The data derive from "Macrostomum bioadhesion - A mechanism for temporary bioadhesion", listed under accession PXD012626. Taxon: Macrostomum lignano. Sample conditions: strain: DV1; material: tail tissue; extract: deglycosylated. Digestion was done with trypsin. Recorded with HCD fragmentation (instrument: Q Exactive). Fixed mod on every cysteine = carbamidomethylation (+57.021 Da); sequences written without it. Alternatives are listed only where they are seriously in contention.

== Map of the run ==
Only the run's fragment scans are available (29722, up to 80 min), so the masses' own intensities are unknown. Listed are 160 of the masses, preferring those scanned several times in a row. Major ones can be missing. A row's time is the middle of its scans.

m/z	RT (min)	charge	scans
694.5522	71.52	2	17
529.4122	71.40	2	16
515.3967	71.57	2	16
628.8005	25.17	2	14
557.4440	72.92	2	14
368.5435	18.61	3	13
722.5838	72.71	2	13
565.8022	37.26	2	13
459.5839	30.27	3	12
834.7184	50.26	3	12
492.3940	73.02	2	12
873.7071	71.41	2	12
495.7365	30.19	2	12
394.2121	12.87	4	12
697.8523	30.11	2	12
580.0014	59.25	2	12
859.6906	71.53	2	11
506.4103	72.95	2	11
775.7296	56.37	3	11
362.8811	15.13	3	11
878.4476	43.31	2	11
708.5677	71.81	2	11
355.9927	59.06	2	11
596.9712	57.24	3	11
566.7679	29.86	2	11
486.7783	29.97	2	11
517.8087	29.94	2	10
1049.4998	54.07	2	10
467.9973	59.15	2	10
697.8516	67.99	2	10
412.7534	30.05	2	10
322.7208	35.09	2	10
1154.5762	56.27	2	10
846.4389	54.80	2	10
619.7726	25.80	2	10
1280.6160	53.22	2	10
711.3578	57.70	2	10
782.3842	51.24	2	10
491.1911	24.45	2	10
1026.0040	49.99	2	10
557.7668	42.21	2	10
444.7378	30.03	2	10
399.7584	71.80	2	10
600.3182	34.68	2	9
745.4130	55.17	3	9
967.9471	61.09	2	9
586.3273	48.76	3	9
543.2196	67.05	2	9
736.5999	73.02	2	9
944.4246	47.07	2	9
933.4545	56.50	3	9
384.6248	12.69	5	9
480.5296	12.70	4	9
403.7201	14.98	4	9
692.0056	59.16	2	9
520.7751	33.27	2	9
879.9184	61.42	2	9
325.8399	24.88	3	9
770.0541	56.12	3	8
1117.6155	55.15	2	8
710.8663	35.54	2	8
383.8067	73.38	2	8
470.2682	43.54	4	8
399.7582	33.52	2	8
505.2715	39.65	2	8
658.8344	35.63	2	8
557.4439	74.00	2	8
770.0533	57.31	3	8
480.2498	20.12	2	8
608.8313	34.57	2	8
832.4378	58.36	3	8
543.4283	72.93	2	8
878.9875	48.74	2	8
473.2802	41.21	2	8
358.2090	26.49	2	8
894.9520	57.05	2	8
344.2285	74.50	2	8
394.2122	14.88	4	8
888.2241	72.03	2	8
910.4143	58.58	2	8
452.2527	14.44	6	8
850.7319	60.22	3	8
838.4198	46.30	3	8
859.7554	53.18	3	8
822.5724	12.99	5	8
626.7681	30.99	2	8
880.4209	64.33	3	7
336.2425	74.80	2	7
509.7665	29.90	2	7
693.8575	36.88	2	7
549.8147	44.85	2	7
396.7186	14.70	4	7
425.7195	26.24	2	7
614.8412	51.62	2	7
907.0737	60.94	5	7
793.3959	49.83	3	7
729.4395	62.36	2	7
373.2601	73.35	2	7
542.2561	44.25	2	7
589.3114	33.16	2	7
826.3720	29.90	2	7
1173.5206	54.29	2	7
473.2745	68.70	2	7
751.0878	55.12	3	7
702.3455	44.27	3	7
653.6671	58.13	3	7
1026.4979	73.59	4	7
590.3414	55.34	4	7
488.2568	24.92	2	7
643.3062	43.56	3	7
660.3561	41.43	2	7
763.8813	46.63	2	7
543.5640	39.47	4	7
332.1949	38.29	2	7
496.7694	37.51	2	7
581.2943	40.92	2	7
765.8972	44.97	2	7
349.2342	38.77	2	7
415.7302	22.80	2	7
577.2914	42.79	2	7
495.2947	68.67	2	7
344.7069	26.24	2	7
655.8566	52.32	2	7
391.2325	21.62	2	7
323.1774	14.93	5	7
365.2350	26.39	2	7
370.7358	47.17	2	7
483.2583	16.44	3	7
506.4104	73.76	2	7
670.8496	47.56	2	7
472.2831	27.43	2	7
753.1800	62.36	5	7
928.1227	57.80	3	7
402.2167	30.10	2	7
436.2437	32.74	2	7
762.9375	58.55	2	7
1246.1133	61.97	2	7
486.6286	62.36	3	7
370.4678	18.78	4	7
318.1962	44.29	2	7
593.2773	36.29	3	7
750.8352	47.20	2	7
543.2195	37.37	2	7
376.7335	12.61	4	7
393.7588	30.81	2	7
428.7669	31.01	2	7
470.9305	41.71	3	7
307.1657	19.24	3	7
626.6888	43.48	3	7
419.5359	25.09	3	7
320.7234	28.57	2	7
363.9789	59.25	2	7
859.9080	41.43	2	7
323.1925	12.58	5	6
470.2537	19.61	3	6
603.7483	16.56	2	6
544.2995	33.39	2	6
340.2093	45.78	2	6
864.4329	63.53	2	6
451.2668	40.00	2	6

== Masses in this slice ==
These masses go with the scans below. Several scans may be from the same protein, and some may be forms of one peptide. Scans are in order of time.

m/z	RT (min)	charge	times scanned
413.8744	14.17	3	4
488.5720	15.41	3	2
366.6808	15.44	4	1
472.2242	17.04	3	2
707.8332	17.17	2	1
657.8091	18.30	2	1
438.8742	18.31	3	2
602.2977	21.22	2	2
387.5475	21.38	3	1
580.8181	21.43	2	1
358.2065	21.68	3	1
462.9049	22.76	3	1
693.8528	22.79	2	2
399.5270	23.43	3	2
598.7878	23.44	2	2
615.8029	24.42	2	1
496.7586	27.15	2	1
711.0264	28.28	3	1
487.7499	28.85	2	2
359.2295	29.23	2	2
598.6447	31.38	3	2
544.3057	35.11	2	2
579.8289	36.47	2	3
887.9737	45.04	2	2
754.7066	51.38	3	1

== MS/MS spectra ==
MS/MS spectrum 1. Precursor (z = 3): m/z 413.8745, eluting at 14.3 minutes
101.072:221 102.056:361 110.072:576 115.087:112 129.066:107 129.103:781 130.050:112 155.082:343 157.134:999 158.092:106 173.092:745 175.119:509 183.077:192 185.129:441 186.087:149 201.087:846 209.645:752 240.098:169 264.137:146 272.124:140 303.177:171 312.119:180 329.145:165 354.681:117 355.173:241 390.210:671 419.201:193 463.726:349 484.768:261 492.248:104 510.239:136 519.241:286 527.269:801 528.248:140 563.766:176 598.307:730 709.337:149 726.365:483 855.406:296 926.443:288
Leading candidate: LAEAEQAHSQR, firm
Peaks accounted for: 101.072 imm(Q) | 102.056 imm(E) | 110.072 imm(H) | 157.134 a2 | 158.092 y1-NH3 | 173.092 int. AE-CO | 175.119 y1 | 183.077 int. AE-H2O | 185.129 b2 | 201.087 int. AE | 264.137 y4++ | 272.124 int. AEA | 303.177 y2 | 329.145 int. AEQ | 354.681 y6-H2O++ | 355.173 y6-NH3++ | 390.210 y3 | 419.201 y7-H2O++ | 463.726 y8++ | 510.239 y4-NH3 | 519.241 y9-H2O++ | 527.269 y4 | 528.248 y9++ | 563.766 y10++ | 598.307 y5 | 709.337 y6-NH3 | 726.365 y6 | 855.406 y7 | 926.443 y8

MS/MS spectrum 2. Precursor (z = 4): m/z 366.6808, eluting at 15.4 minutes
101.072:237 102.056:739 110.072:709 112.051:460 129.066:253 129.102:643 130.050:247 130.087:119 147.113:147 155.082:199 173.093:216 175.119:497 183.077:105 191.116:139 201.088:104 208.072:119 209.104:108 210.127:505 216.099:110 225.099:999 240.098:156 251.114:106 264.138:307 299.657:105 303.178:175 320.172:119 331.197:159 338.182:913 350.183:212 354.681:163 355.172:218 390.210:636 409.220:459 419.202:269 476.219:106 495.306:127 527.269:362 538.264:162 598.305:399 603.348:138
Relative to scan 1, this peptide measures about 224.09 Da heavier. Shared peaks include scan 1's y1, y2, y3, y4, y4++ and y5. Moved by the same mass: that scan's b2 to 409.220 (b4 here).
Leading candidate: SHLAEAEQAHSQR, firm
Peaks accounted for: 101.072 imm(Q) | 102.056 imm(E) | 110.072 imm(H) | 173.093 int. AE-CO | 175.119 y1 | 183.077 int. AE-H2O | 201.088 int. AE | 209.104 int. AH | 216.099 int. SQ | 225.099 b2 | 264.138 y4++ | 299.657 y5++ | 303.178 y2 | 320.172 b3-H2O | 338.182 b3 | 354.681 y6-H2O++ | 355.172 y6-NH3++ | 390.210 y3 | 409.220 b4 | 419.202 y7-H2O++ | 527.269 y4 | 538.264 b5 | 598.305 y5

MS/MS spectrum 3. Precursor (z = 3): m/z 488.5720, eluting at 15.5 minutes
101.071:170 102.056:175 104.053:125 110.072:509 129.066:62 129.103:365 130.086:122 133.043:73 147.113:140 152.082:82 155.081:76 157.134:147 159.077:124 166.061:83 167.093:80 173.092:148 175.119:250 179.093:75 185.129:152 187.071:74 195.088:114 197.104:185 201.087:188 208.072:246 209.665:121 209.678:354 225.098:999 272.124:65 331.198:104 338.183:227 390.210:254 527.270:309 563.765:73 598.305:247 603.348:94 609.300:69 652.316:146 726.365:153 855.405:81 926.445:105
Same neutral mass as scan 2, in a different charge state and at about the same time. Shared peaks include that scan's b2, b3, y1, y3, y4 and y5.
Leading candidate: SHLAEAEQAHSQR, firm
Peaks accounted for: 101.071 imm(Q) | 102.056 imm(E) | 110.072 imm(H) | 157.134 int. LA-CO | 173.092 int. AE-CO | 175.119 y1 | 185.129 int. LA | 197.104 a2 | 201.087 int. AE | 225.098 b2 | 272.124 int. AEA | 338.183 b3 | 390.210 y3 | 527.270 y4 | 563.765 y10++ | 598.305 y5 | 609.300 b6 | 726.365 y6 | 855.405 y7 | 926.445 y8

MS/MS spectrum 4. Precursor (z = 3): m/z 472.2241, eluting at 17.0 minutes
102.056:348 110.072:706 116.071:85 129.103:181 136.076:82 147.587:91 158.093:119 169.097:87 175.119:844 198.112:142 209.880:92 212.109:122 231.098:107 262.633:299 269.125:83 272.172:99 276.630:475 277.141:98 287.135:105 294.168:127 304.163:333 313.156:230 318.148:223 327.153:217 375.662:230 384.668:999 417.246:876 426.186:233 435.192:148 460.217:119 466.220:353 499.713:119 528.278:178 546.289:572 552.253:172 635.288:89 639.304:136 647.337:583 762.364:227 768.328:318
Leading candidate: HREETDTELER, firm
Peaks accounted for: 102.056 imm(E) | 110.072 imm(H) | 147.587 b2++ | 158.093 y1-NH3 | 175.119 y1 | 212.109 b3++ | 231.098 int. ET | 276.630 b4++ | 277.141 b2-NH3 | 287.135 y2-NH3 | 294.168 b2 | 304.163 y2 | 318.148 b5-H2O++ | 327.153 b5++ | 375.662 b6-H2O++ | 384.668 b6++ | 417.246 y3 | 426.186 b7-H2O++ | 435.192 b7++ | 466.220 precursor-H2O+++ | 499.713 b8++ | 528.278 y4-H2O | 546.289 y4 | 552.253 b4 | 635.288 b5-H2O | 639.304 y10++ | 647.337 y5 | 762.364 y6 | 768.328 b6

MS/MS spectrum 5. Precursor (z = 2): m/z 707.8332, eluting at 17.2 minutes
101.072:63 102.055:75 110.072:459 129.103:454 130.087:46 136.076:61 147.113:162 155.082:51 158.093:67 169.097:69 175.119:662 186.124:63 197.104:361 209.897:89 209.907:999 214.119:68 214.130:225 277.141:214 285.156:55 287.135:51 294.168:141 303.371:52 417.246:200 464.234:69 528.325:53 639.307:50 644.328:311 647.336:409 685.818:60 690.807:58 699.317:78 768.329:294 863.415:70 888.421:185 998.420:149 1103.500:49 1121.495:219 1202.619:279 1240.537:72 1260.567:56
The same neutral mass as scan 4, at another charge and at about the same time. Shared peaks include scan 4's b2, b6, y1, y3, y5 and y10++.
Leading candidate: HREETDTELER, firm
Peaks accounted for: 102.055 imm(E) | 110.072 imm(H) | 158.093 y1-NH3 | 175.119 y1 | 277.141 b2-NH3 | 287.135 y2-NH3 | 294.168 b2 | 417.246 y3 | 639.307 y10++ | 647.336 y5 | 699.317 precursor-NH3++ | 768.329 b6 | 863.415 y7 | 998.420 b8 | 1121.495 y9 | 1240.537 b10 | 1260.567 y10-NH3

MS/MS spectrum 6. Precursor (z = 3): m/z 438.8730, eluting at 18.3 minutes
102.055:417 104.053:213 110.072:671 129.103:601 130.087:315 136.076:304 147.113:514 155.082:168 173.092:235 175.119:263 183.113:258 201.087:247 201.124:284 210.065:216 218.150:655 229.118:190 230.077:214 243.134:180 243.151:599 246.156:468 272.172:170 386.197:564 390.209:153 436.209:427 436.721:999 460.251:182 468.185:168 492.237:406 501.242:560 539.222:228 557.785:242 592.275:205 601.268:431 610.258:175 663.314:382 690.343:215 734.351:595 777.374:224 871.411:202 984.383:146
Leading candidate: LDNTHAAMNEAK, good
Peaks accounted for: 102.055 imm(E) | 104.053 imm(M) | 110.072 imm(H) | 129.103 y1-H2O | 130.087 y1-NH3 | 147.113 y1 | 201.124 a2 | 218.150 y2 | 229.118 b2 | 436.209 y8++ | 468.185 int. DNTH | 592.275 y5 | 601.268 y11++ | 663.314 y6 | 734.351 y7 | 871.411 y8

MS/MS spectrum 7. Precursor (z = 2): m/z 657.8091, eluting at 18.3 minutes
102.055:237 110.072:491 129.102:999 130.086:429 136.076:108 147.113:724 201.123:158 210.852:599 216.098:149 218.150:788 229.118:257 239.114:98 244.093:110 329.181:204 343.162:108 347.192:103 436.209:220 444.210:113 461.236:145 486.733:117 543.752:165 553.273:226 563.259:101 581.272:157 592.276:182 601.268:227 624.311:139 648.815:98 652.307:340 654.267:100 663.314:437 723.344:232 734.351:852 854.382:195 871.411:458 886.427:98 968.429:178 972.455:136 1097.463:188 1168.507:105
Same neutral mass as scan 6, in a different charge state and at about the same time. The peaks in common include that scan's y1, y2, y5, y6, y7, y8, y8++ and y11++.
Leading candidate: LDNTHAAMNEAK, firm
Peaks accounted for: 102.055 imm(E) | 110.072 imm(H) | 129.102 y1-H2O | 130.086 y1-NH3 | 147.113 y1 | 201.123 a2 | 216.098 int. NT | 218.150 y2 | 229.118 b2 | 239.114 int. TH | 244.093 int. NE | 329.181 y3-H2O | 343.162 b3 | 347.192 y3 | 436.209 y8++ | 444.210 b4 | 461.236 y4 | 486.733 y9++ | 543.752 y10++ | 553.273 a5 | 563.259 b5-H2O | 581.272 b5 | 592.276 y5 | 601.268 y11++ | 624.311 a6 | 652.307 b6 | 663.314 y6 | 723.344 b7 | 734.351 y7 | 854.382 b8 | 871.411 y8 | 968.429 b9 | 972.455 y9 | 1097.463 b10 | 1168.507 b11

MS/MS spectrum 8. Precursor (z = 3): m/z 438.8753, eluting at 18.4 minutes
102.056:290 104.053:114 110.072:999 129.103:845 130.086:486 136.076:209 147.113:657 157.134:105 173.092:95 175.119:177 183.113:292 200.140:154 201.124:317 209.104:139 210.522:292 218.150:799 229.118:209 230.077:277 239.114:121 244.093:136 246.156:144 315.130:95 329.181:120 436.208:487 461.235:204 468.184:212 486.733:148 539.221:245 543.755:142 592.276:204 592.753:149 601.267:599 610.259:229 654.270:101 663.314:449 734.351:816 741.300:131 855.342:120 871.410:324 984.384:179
Same neutral mass as scan 7, at another charge and at about the same time. Recurring here: scan 7's y5, y6, y7, y8, y8++, y9++, y10++ and y11++.
Leading candidate: LDNTHAAMNEAK, firm
Peaks accounted for: 102.056 imm(E) | 104.053 imm(M) | 110.072 imm(H) | 129.103 y1-H2O | 130.086 y1-NH3 | 147.113 y1 | 200.140 y2-H2O | 201.124 a2 | 209.104 int. HA | 218.150 y2 | 229.118 b2 | 230.077 int. DN | 239.114 int. TH | 244.093 int. NE | 315.130 int. NEA | 329.181 y3-H2O | 436.208 y8++ | 461.235 y4 | 468.184 int. DNTH | 486.733 y9++ | 543.755 y10++ | 592.276 y5 | 592.753 y11-NH3++ | 601.267 y11++ | 663.314 y6 | 734.351 y7 | 871.410 y8

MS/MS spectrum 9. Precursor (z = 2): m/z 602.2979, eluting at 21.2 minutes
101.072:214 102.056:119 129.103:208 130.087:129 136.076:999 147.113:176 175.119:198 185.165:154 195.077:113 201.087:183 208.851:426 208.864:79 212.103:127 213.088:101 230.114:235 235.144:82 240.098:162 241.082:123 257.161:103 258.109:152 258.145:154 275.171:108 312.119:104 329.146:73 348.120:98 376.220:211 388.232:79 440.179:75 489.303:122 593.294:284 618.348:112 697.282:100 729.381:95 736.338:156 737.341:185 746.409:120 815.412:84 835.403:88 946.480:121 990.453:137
Leading candidate: QEAEQELTQK, firm
Peaks accounted for: 101.072 a1 | 102.056 imm(E) | 129.103 y1-H2O | 130.087 y1-NH3 | 147.113 y1 | 201.087 int. EA | 230.114 a2 | 240.098 b2-H2O | 241.082 b2-NH3 | 257.161 y2-H2O | 258.109 b2 | 258.145 y2-NH3 | 275.171 y2 | 312.119 b3-NH3 | 329.146 b3 | 376.220 y3 | 440.179 b4-H2O | 489.303 y4 | 593.294 precursor-H2O++ | 618.348 y5 | 697.282 b6-H2O | 729.381 y6-NH3 | 746.409 y6 | 946.480 y8

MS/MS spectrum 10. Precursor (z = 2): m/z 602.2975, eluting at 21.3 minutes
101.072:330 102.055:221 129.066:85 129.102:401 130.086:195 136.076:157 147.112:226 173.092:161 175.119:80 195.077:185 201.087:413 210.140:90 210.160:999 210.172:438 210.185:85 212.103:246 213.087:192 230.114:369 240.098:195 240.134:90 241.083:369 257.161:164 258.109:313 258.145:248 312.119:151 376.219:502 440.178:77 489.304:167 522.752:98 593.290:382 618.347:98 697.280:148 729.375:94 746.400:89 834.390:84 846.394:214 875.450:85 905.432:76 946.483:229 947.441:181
The same precursor as scan 9 and at about the same time. The peaks in common include that scan's b2, y1, y3, y4, y5, y6 and y8.
Leading candidate: QEAEQELTQK, firm
Peaks accounted for: 101.072 a1 | 102.055 imm(E) | 129.102 y1-H2O | 130.086 y1-NH3 | 147.112 y1 | 173.092 int. EA-CO | 201.087 int. EA | 230.114 a2 | 240.098 b2-H2O | 241.083 b2-NH3 | 257.161 y2-H2O | 258.109 b2 | 258.145 y2-NH3 | 312.119 b3-NH3 | 376.219 y3 | 440.178 b4-H2O | 489.304 y4 | 593.290 precursor-H2O++ | 618.347 y5 | 697.280 b6-H2O | 729.375 y6-NH3 | 746.400 y6 | 875.450 y7 | 946.483 y8

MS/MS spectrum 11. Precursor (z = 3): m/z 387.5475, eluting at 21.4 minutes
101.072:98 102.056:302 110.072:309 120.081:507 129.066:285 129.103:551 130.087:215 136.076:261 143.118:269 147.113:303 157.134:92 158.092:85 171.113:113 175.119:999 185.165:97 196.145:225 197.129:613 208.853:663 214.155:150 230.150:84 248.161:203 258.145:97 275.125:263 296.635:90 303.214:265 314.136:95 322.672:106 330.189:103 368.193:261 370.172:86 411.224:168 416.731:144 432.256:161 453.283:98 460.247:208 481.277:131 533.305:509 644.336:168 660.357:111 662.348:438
Leading candidate: QISGLETEKR, firm
Peaks accounted for: 101.072 a1 | 102.056 imm(E) | 158.092 y1-NH3 | 175.119 y1 | 214.155 a2 | 258.145 int. ISG | 303.214 y2 | 322.672 y5-H2O++ | 368.193 b4-H2O | 416.731 y7++ | 432.256 y3 | 460.247 y8++ | 481.277 b5-H2O | 533.305 y4 | 644.336 y5-H2O | 662.348 y5

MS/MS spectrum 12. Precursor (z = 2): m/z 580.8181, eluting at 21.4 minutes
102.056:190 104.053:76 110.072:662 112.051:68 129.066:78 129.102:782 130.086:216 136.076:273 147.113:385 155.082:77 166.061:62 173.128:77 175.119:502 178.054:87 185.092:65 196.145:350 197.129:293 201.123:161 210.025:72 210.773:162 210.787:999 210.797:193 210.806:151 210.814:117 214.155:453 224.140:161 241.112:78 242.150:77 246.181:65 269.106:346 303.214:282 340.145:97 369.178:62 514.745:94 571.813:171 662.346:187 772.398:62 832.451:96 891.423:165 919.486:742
Same neutral mass as scan 11, at another charge and at about the same time. Recurring here: scan 11's y1, y2 and y5.
Leading candidate: QISGLETEKR, firm
Peaks accounted for: 102.056 imm(E) | 175.119 y1 | 214.155 a2 | 224.140 b2-H2O | 242.150 b2 | 303.214 y2 | 369.178 b4-NH3 | 571.813 precursor-H2O++ | 662.346 y5 | 832.451 y7 | 919.486 y8

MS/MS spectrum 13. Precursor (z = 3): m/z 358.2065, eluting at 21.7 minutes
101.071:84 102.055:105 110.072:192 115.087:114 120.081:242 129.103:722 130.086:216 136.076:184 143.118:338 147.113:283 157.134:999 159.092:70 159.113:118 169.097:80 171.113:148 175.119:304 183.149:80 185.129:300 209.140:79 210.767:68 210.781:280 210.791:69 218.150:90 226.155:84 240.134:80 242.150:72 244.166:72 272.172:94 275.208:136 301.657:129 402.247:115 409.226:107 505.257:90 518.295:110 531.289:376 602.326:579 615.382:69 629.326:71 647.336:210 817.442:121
Leading candidate: ALAGLENEKK, good
Peaks accounted for: 102.055 imm(E) | 129.103 y1-H2O | 130.086 y1-NH3 | 147.113 y1 | 157.134 a2 | 185.129 b2 | 242.150 int. LAG | 275.208 y2 | 409.226 y7++ | 518.295 y4 | 629.326 y5-H2O | 647.336 y5 | 817.442 y7

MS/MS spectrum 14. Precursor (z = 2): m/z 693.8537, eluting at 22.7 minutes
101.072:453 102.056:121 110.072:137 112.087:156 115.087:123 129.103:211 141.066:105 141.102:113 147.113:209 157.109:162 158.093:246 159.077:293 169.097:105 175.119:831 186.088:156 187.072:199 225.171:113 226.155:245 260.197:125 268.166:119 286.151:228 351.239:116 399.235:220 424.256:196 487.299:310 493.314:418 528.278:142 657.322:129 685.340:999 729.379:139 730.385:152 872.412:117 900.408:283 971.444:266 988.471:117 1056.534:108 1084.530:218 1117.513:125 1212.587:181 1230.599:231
Leading candidate: RLEEENEALQR, firm
Peaks accounted for: 101.072 imm(Q) | 102.056 imm(E) | 112.087 imm(R-NH3) | 157.109 y1-H2O | 158.093 y1-NH3 | 175.119 y1 | 286.151 y2-NH3 | 399.235 b3 | 487.299 y4 | 528.278 b4 | 657.322 b5 | 685.340 precursor-NH3++ | 730.385 y6 | 872.412 a7 | 900.408 b7 | 971.444 b8 | 988.471 y8 | 1056.534 a9 | 1084.530 b9 | 1117.513 y9 | 1212.587 b10 | 1230.599 y10

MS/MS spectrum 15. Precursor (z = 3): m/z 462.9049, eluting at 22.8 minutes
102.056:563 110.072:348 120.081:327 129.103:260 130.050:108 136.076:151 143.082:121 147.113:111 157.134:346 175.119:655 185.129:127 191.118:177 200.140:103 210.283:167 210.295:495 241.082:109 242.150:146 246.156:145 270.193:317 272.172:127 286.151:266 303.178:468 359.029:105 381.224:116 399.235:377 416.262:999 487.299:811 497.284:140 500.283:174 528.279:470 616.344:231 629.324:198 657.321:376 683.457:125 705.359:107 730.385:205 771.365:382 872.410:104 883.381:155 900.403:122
The same neutral mass as scan 14, in a different charge state and at about the same time. Recurring here: scan 14's b3, b4, b5, b7, y1, y4 and y6.
Leading candidate: RLEEENEALQR, firm
Peaks accounted for: 102.056 imm(E) | 157.134 int. AL-CO | 175.119 y1 | 185.129 int. AL | 191.118 b3-H2O++ | 242.150 int. LQ | 270.193 b2 | 286.151 y2-NH3 | 303.178 y2 | 381.224 b3-H2O | 399.235 b3 | 416.262 y3 | 487.299 y4 | 500.283 a4 | 528.279 b4 | 616.344 y5 | 629.324 a5 | 657.321 b5 | 730.385 y6 | 771.365 b6 | 872.410 a7 | 883.381 b7-NH3 | 900.403 b7

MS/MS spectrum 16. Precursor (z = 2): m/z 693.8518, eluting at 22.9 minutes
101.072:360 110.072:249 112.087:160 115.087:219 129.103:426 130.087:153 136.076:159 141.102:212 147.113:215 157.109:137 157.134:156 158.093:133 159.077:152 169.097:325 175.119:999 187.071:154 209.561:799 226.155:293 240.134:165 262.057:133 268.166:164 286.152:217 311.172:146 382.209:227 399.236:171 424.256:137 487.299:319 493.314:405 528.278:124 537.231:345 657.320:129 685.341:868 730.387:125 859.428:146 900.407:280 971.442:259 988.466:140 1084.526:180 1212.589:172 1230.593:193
The same precursor as scan 14 and at about the same time. The peaks in common include that scan's b8, b9, b10, y1, y4, y6, y8 and y10.
Leading candidate: RLEEENEALQR, firm
Peaks accounted for: 101.072 imm(Q) | 112.087 imm(R-NH3) | 157.109 y1-H2O | 158.093 y1-NH3 | 175.119 y1 | 286.152 y2-NH3 | 382.209 b3-NH3 | 399.236 b3 | 487.299 y4 | 528.278 b4 | 657.320 b5 | 685.341 precursor-NH3++ | 730.387 y6 | 859.428 y7 | 900.407 b7 | 971.442 b8 | 988.466 y8 | 1084.526 b9 | 1212.589 b10 | 1230.593 y10

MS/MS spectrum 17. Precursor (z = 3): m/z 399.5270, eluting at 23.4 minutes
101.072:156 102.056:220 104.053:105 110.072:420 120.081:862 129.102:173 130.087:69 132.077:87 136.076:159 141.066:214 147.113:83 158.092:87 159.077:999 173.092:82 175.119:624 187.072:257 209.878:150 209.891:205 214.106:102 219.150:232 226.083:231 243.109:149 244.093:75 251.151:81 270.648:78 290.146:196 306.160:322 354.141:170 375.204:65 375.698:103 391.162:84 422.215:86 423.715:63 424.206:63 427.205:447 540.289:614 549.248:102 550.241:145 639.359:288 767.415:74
Leading candidate: DAENQVLHDR, firm
Peaks accounted for: 101.072 imm(Q) | 102.056 imm(E) | 110.072 imm(H) | 158.092 y1-NH3 | 159.077 a2 | 175.119 y1 | 187.072 b2 | 214.106 y3++ | 226.083 int. EN-H2O | 243.109 int. NQ | 244.093 int. EN | 251.151 int. LH | 270.648 y4++ | 290.146 y2 | 375.204 y6-H2O++ | 375.698 y6-NH3++ | 427.205 y3 | 540.289 y4 | 639.359 y5 | 767.415 y6

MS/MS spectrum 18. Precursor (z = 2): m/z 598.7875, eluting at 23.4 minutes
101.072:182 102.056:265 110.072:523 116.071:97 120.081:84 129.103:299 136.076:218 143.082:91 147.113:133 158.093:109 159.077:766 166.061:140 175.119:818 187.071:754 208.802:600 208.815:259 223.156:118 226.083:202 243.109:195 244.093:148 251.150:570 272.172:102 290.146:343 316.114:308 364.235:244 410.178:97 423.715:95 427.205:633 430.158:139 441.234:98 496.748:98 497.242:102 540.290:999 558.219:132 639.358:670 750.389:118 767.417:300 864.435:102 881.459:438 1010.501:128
The same neutral mass as scan 17, at another charge and at about the same time. The peaks in common include that scan's b2, y1, y2, y3, y4, y5 and y6.
Leading candidate: DAENQVLHDR, firm
Peaks accounted for: 101.072 imm(Q) | 102.056 imm(E) | 110.072 imm(H) | 158.093 y1-NH3 | 159.077 a2 | 175.119 y1 | 187.071 b2 | 223.156 int. LH-CO | 226.083 int. EN-H2O | 243.109 int. NQ | 244.093 int. EN | 251.150 int. LH | 290.146 y2 | 316.114 b3 | 410.178 y3-NH3 | 427.205 y3 | 430.158 b4 | 441.234 y7++ | 496.748 y8-H2O++ | 497.242 y8-NH3++ | 540.290 y4 | 558.219 b5 | 639.358 y5 | 750.389 y6-NH3 | 767.417 y6 | 864.435 y7-NH3 | 881.459 y7 | 1010.501 y8

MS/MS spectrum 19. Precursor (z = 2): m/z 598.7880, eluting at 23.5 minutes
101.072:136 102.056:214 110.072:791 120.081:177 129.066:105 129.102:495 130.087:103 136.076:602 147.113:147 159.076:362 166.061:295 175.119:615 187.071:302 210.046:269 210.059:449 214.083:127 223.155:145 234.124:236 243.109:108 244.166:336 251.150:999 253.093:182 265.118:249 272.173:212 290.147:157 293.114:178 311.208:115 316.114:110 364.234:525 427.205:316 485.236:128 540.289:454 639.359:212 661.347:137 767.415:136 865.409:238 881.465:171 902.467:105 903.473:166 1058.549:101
Same precursor as scan 18 and at about the same time. Shared peaks include that scan's b3, y1, y2, y3, y4, y5, y6 and y7.
Leading candidate: DAENQVLHDR, firm
Peaks accounted for: 101.072 imm(Q) | 102.056 imm(E) | 110.072 imm(H) | 159.076 a2 | 175.119 y1 | 187.071 b2 | 290.147 y2 | 316.114 b3 | 427.205 y3 | 540.289 y4 | 639.359 y5 | 767.415 y6 | 881.465 y7

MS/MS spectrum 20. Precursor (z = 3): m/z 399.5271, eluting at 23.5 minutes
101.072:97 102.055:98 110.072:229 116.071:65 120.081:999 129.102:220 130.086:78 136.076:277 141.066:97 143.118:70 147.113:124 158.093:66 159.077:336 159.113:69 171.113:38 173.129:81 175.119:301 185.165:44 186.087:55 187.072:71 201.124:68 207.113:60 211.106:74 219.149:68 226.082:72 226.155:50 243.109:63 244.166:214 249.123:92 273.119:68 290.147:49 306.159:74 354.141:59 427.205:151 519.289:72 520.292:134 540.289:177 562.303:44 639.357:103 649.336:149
Same precursor as scan 17 and at about the same time. Recurring here: that scan's b2, y1, y2, y3, y4 and y5.
Leading candidate: DAENQVLHDR, firm
Peaks accounted for: 101.072 imm(Q) | 102.055 imm(E) | 110.072 imm(H) | 158.093 y1-NH3 | 159.077 a2 | 175.119 y1 | 187.072 b2 | 273.119 y2-NH3 | 290.147 y2 | 427.205 y3 | 540.289 y4 | 639.357 y5

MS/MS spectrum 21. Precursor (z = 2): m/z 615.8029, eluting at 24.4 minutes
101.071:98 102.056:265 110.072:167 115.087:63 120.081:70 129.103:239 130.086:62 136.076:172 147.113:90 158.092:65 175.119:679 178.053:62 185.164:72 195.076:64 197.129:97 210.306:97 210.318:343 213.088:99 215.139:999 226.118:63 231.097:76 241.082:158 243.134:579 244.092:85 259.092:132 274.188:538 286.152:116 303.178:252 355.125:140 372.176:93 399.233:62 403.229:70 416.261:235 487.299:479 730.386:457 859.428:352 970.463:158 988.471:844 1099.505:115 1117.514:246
Relative to scan 16, the neutral mass is about 156.10 Da lighter. The peaks in common include scan 16's y1, y4, y6, y7 and y8. Shifted by that mass: scan 16's b3 to 243.134 (b2 here), b4 to 372.176 (b3 here).
Leading candidate: LEEENEALQR, firm
Peaks accounted for: 101.071 imm(Q) | 102.056 imm(E) | 158.092 y1-NH3 | 175.119 y1 | 215.139 a2 | 231.097 int. EE-CO | 241.082 int. EE-H2O | 243.134 b2 | 244.092 int. EN | 259.092 int. EE | 286.152 y2-NH3 | 303.178 y2 | 372.176 b3 | 399.233 y3-NH3 | 416.261 y3 | 487.299 y4 | 730.386 y6 | 859.428 y7 | 970.463 y8-H2O | 988.471 y8 | 1099.505 y9-H2O | 1117.514 y9

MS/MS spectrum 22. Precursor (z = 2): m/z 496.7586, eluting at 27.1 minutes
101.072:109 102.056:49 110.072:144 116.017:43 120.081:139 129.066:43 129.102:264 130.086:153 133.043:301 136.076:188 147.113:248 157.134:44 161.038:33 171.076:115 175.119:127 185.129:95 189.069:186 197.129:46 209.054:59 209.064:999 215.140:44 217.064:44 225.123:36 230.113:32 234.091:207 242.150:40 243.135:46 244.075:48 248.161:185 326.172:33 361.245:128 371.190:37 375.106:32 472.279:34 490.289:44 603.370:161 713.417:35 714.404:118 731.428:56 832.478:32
Leading candidate: CTQLELTK, firm
Peaks accounted for: 101.072 imm(Q) | 102.056 imm(E) | 129.102 y1-H2O | 130.086 y1-NH3 | 133.043 a1 | 147.113 y1 | 234.091 a2 | 244.075 b2-H2O | 248.161 y2 | 361.245 y3 | 371.190 int. QLE | 472.279 y4-H2O | 490.289 y4 | 603.370 y5 | 713.417 y6-H2O | 714.404 y6-NH3 | 731.428 y6 | 832.478 y7

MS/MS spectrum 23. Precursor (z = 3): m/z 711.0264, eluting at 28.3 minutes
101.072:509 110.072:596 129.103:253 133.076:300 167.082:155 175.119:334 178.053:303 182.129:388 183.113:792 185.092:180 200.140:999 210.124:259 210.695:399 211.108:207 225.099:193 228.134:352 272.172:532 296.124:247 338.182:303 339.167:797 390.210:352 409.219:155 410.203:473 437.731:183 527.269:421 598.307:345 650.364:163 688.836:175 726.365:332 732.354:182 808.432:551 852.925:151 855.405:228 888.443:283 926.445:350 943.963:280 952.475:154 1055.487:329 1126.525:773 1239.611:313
Against scan 3, the neutral mass is about 667.36 Da heavier. The peaks in common include that scan's y1, y3, y4, y5, y6, y7 and y8.
Leading candidate: QVQALQSHLAEAEQAHSQR, firm
Peaks accounted for: 101.072 a1 | 110.072 imm(H) | 175.119 y1 | 200.140 a2 | 210.124 b2-H2O | 211.108 b2-NH3 | 225.099 int. SH | 228.134 b2 | 338.182 b3-H2O | 339.167 b3-NH3 | 390.210 y3 | 409.219 b4-H2O | 410.203 b4-NH3 | 437.731 b8-H2O++ | 527.269 y4 | 598.307 y5 | 650.364 b6-H2O | 688.836 y12++ | 726.365 y6 | 732.354 y13++ | 852.925 y15++ | 855.405 y7 | 888.443 y16++ | 926.445 y8 | 943.963 y17-NH3++ | 952.475 y17++ | 1055.487 y9 | 1126.525 y10 | 1239.611 y11

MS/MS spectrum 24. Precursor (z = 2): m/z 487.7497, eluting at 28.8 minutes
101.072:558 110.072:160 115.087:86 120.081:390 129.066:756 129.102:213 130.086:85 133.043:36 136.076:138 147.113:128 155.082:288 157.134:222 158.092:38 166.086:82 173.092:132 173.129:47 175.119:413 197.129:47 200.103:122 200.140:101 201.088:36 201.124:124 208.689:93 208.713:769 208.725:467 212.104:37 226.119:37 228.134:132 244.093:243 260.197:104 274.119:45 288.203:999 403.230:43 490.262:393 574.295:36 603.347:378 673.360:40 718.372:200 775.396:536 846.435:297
Leading candidate: GAAGDLSDIR, firm
Peaks accounted for: 101.072 a2 | 129.066 b2 | 158.092 y1-NH3 | 173.129 int. LS-CO | 175.119 y1 | 200.103 b3 | 201.124 int. LS | 244.093 int. AGD | 288.203 y2 | 403.230 y3 | 490.262 y4 | 603.347 y5 | 718.372 y6 | 775.396 y7 | 846.435 y8

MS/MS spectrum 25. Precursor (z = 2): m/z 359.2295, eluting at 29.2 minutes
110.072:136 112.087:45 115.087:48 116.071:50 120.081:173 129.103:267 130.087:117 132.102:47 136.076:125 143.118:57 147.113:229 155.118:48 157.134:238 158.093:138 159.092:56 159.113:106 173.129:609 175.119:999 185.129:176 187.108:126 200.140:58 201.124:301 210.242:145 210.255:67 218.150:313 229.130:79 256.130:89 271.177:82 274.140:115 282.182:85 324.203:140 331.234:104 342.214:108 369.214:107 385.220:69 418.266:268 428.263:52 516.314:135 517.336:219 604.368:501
Leading candidate: LSVSLAK, firm
Peaks accounted for: 129.103 y1-H2O | 130.087 y1-NH3 | 147.113 y1 | 157.134 int. LA-CO | 159.113 int. SV-CO | 173.129 a2 | 185.129 int. LA | 187.108 int. SV | 200.140 y2-H2O | 201.124 b2 | 218.150 y2 | 256.130 int. SVS-H2O | 274.140 int. SVS | 282.182 b3-H2O | 331.234 y3 | 369.214 b4-H2O | 418.266 y4 | 517.336 y5 | 604.368 y6

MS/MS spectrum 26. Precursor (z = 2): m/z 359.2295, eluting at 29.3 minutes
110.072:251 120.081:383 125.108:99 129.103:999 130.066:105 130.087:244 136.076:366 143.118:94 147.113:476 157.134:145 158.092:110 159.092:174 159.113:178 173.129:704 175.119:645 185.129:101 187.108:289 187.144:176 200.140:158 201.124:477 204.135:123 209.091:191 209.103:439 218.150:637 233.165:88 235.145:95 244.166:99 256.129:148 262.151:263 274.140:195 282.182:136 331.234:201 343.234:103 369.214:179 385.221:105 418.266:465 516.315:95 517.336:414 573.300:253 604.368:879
The same precursor as scan 25 and at about the same time. Shared peaks include that scan's b2, y1, y2, y3, y4, y5 and y6.
Leading candidate: LSVSLAK, firm
Peaks accounted for: 129.103 y1-H2O | 130.087 y1-NH3 | 147.113 y1 | 157.134 int. LA-CO | 159.113 int. SV-CO | 173.129 a2 | 185.129 int. LA | 187.108 int. SV | 200.140 y2-H2O | 201.124 b2 | 218.150 y2 | 256.129 int. SVS-H2O | 274.140 int. SVS | 282.182 b3-H2O | 331.234 y3 | 369.214 b4-H2O | 418.266 y4 | 517.336 y5 | 604.368 y6

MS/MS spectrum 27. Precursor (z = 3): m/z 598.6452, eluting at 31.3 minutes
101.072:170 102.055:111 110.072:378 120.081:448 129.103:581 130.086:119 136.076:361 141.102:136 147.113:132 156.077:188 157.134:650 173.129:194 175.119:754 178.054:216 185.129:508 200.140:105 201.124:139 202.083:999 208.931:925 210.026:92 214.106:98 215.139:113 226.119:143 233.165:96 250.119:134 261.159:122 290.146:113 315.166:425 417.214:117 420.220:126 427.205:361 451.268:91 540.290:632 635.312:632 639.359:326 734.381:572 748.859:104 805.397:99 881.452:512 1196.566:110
Against scan 19, the neutral mass is about 597.35 Da heavier. Recurring here: that scan's y1, y2, y3, y4, y5 and y7.
Leading candidate: LALGDKDAENQVLHDR, firm
Peaks accounted for: 101.072 imm(Q) | 102.055 imm(E) | 110.072 imm(H) | 157.134 a2 | 175.119 y1 | 185.129 b2 | 214.106 y3++ | 290.146 y2 | 315.166 int. KDA | 427.205 y3 | 540.290 y4 | 639.359 y5 | 748.859 y13++ | 805.397 y14++ | 881.452 y7 | 1196.566 y10

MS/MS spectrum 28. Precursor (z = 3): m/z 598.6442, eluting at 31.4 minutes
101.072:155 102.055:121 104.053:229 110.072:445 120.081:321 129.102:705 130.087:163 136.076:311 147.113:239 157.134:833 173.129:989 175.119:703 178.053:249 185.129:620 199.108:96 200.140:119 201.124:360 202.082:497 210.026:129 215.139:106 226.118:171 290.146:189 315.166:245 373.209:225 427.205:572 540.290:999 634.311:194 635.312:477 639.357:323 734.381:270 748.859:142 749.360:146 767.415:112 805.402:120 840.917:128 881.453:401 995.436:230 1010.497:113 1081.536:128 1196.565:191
Same precursor as scan 27 and at about the same time. The peaks in common include that scan's y2, y3, y4, y5, y7, y10, y13++ and y14++.
Leading candidate: LALGDKDAENQVLHDR, firm
Peaks accounted for: 101.072 imm(Q) | 102.055 imm(E) | 110.072 imm(H) | 157.134 a2 | 175.119 y1 | 185.129 b2 | 290.146 y2 | 315.166 int. KDA | 427.205 y3 | 540.290 y4 | 639.357 y5 | 748.859 y13++ | 749.360 y13++ iso1 | 767.415 y6 | 805.402 y14++ | 840.917 y15++ | 881.453 y7 | 1010.497 y8 | 1081.536 y9 | 1196.565 y10

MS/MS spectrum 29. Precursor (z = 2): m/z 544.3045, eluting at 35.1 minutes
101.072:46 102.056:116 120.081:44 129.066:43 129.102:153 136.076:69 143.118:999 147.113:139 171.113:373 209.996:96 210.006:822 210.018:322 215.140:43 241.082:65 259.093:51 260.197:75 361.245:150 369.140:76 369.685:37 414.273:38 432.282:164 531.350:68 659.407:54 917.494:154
Leading candidate: GLEEQVATLK, firm
Peaks accounted for: 101.072 imm(Q) | 102.056 imm(E) | 129.102 y1-H2O | 143.118 a2 | 147.113 y1 | 171.113 b2 | 215.140 int. TL | 241.082 int. EE-H2O | 259.093 int. EE | 260.197 y2 | 361.245 y3 | 414.273 y4-H2O | 432.282 y4 | 531.350 y5 | 659.407 y6 | 917.494 y8

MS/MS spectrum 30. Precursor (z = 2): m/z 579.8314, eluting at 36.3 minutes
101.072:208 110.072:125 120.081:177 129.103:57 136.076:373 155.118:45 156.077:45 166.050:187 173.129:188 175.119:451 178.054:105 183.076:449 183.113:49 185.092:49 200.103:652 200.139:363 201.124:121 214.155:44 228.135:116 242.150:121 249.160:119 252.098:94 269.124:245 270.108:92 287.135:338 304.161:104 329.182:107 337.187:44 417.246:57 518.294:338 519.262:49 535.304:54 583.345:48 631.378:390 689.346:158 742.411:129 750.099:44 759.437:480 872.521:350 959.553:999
Leading candidate: AQSLQLTIER, firm
Peaks accounted for: 101.072 imm(Q) | 173.129 int. SL-CO | 175.119 y1 | 183.076 b2-NH3 | 183.113 int. SL-H2O | 200.103 b2 | 201.124 int. SL | 214.155 int. LQ-CO | 242.150 int. LQ | 269.124 b3-H2O | 270.108 b3-NH3 | 287.135 b3 | 304.161 y2 | 329.182 int. QSL | 417.246 y3 | 518.294 y4 | 535.304 y9-H2O++ | 631.378 y5 | 742.411 b7 | 759.437 y6 | 872.521 y7 | 959.553 y8

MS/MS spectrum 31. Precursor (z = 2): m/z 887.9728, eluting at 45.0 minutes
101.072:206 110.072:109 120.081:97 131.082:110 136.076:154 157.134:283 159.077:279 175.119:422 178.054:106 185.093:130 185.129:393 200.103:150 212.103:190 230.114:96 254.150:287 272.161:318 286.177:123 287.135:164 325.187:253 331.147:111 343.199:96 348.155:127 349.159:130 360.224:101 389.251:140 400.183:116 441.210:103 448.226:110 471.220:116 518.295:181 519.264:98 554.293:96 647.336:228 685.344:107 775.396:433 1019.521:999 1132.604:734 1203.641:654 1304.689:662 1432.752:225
Leading candidate: LASAQTALMLQEETIR, firm
Peaks accounted for: 101.072 imm(Q) | 131.082 int. AS-CO | 157.134 a2 | 159.077 int. AS | 175.119 y1 | 185.129 b2 | 200.103 int. AQ | 212.103 int. QT-H2O | 230.114 int. QT | 254.150 b3-H2O | 272.161 b3 | 286.177 int. TAL | 287.135 int. SAQ | 325.187 b4-H2O | 343.199 b4 | 389.251 y3 | 518.295 y4 | 554.293 b6-H2O | 647.336 y5 | 775.396 y6 | 1019.521 y8 | 1132.604 y9 | 1203.641 y10 | 1304.689 y11 | 1432.752 y12

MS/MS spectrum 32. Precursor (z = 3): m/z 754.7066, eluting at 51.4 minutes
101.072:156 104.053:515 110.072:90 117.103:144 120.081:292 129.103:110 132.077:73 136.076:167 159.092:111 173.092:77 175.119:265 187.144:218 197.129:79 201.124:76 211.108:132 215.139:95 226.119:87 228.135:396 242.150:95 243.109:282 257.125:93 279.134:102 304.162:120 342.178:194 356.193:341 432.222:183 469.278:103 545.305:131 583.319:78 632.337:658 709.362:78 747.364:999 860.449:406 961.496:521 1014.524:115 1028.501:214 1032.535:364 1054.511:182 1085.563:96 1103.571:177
Leading candidate: VQQLNGSVSDMAATIDSLQER, firm
Peaks accounted for: 101.072 imm(Q) | 104.053 imm(M) | 173.092 int. AT | 175.119 y1 | 187.144 int. TI-CO | 197.129 int. TI-H2O | 201.124 int. SL | 211.108 b2-NH3 | 215.139 int. TI | 228.135 b2 | 242.150 int. QL | 257.125 int. QQ | 304.162 y2 | 356.193 b3 | 432.222 y3 | 469.278 b4 | 545.305 y4 | 583.319 b5 | 632.337 y5 | 709.362 b7-H2O | 747.364 y6 | 860.449 y7 | 961.496 y8 | 1014.524 y9-H2O | 1028.501 b10 | 1032.535 y9 | 1085.563 y10-H2O | 1103.571 y10

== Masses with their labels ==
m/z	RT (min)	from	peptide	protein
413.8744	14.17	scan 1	LAEAEQAHSQR	Rootletin (A0A1I8FWZ5)
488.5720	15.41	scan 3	SHLAEAEQAHSQR	Rootletin (A0A1I8FWZ5)
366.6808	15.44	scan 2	SHLAEAEQAHSQR	Rootletin (A0A1I8FWZ5)
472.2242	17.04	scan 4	HREETDTELER	Rootletin (A0A1I8FWZ5)
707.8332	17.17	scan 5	HREETDTELER	Rootletin (A0A1I8FWZ5)
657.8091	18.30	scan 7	LDNTHAAMNEAK	Rootletin (A0A1I8FWZ5)
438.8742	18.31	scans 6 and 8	LDNTHAAMNEAK	Rootletin (A0A1I8FWZ5)
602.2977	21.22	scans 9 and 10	QEAEQELTQK	Rootletin (A0A1I8FWZ5)
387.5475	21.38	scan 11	QISGLETEKR	Rootletin (A0A1I8FWZ5)
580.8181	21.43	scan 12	QISGLETEKR	Rootletin (A0A1I8FWZ5)
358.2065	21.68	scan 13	ALAGLENEKK	Rootletin (A0A1I8FWZ5)
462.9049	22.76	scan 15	RLEEENEALQR	Rootletin (A0A1I8FWZ5)
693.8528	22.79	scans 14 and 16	RLEEENEALQR	Rootletin (A0A1I8FWZ5)
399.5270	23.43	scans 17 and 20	DAENQVLHDR	Rootletin (A0A1I8FWZ5)
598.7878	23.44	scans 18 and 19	DAENQVLHDR	Rootletin (A0A1I8FWZ5)
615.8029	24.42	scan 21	LEEENEALQR	Rootletin (A0A1I8FWZ5)
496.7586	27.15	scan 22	CTQLELTK	Rootletin (A0A1I8FWZ5)
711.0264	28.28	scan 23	QVQALQSHLAEAEQAHSQR	Rootletin (A0A1I8FWZ5)
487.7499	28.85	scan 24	GAAGDLSDIR	Rootletin (A0A1I8FWZ5)
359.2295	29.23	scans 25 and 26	LSVSLAK	Rootletin (A0A1I8FWZ5)
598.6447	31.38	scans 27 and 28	LALGDKDAENQVLHDR	Rootletin (A0A1I8FWZ5)
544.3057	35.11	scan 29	GLEEQVATLK	Rootletin (A0A1I8FWZ5)
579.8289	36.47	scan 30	AQSLQLTIER	Rootletin (A0A1I8FWZ5)
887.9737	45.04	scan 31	LASAQTALMLQEETIR	Rootletin (A0A1I8FWZ5)
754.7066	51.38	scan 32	VQQLNGSVSDMAATIDSLQER	Rootletin (A0A1I8FWZ5)

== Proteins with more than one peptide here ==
- Scans 1, 2, 3, 4, 5, 6, 7, 8, 9, 10, 11, 12, 13, 14, 15, 16, 17, 18, 19, 20, 21, 22, 23, 24, 25, 26, 27, 28, 29, 30, 31 and 32: 19 peptides of Rootletin (A0A1I8FWZ5). These scans cover residues 1586-1601, 1620-1629, 1663-1670, 1682-1697, 1712-1728, 1740-1760, 1782-1793, 1835-1844, 1865-1874, 1924-1953, 1961-1971, 1996-2005 and 2025-2034 of its 2178 residues.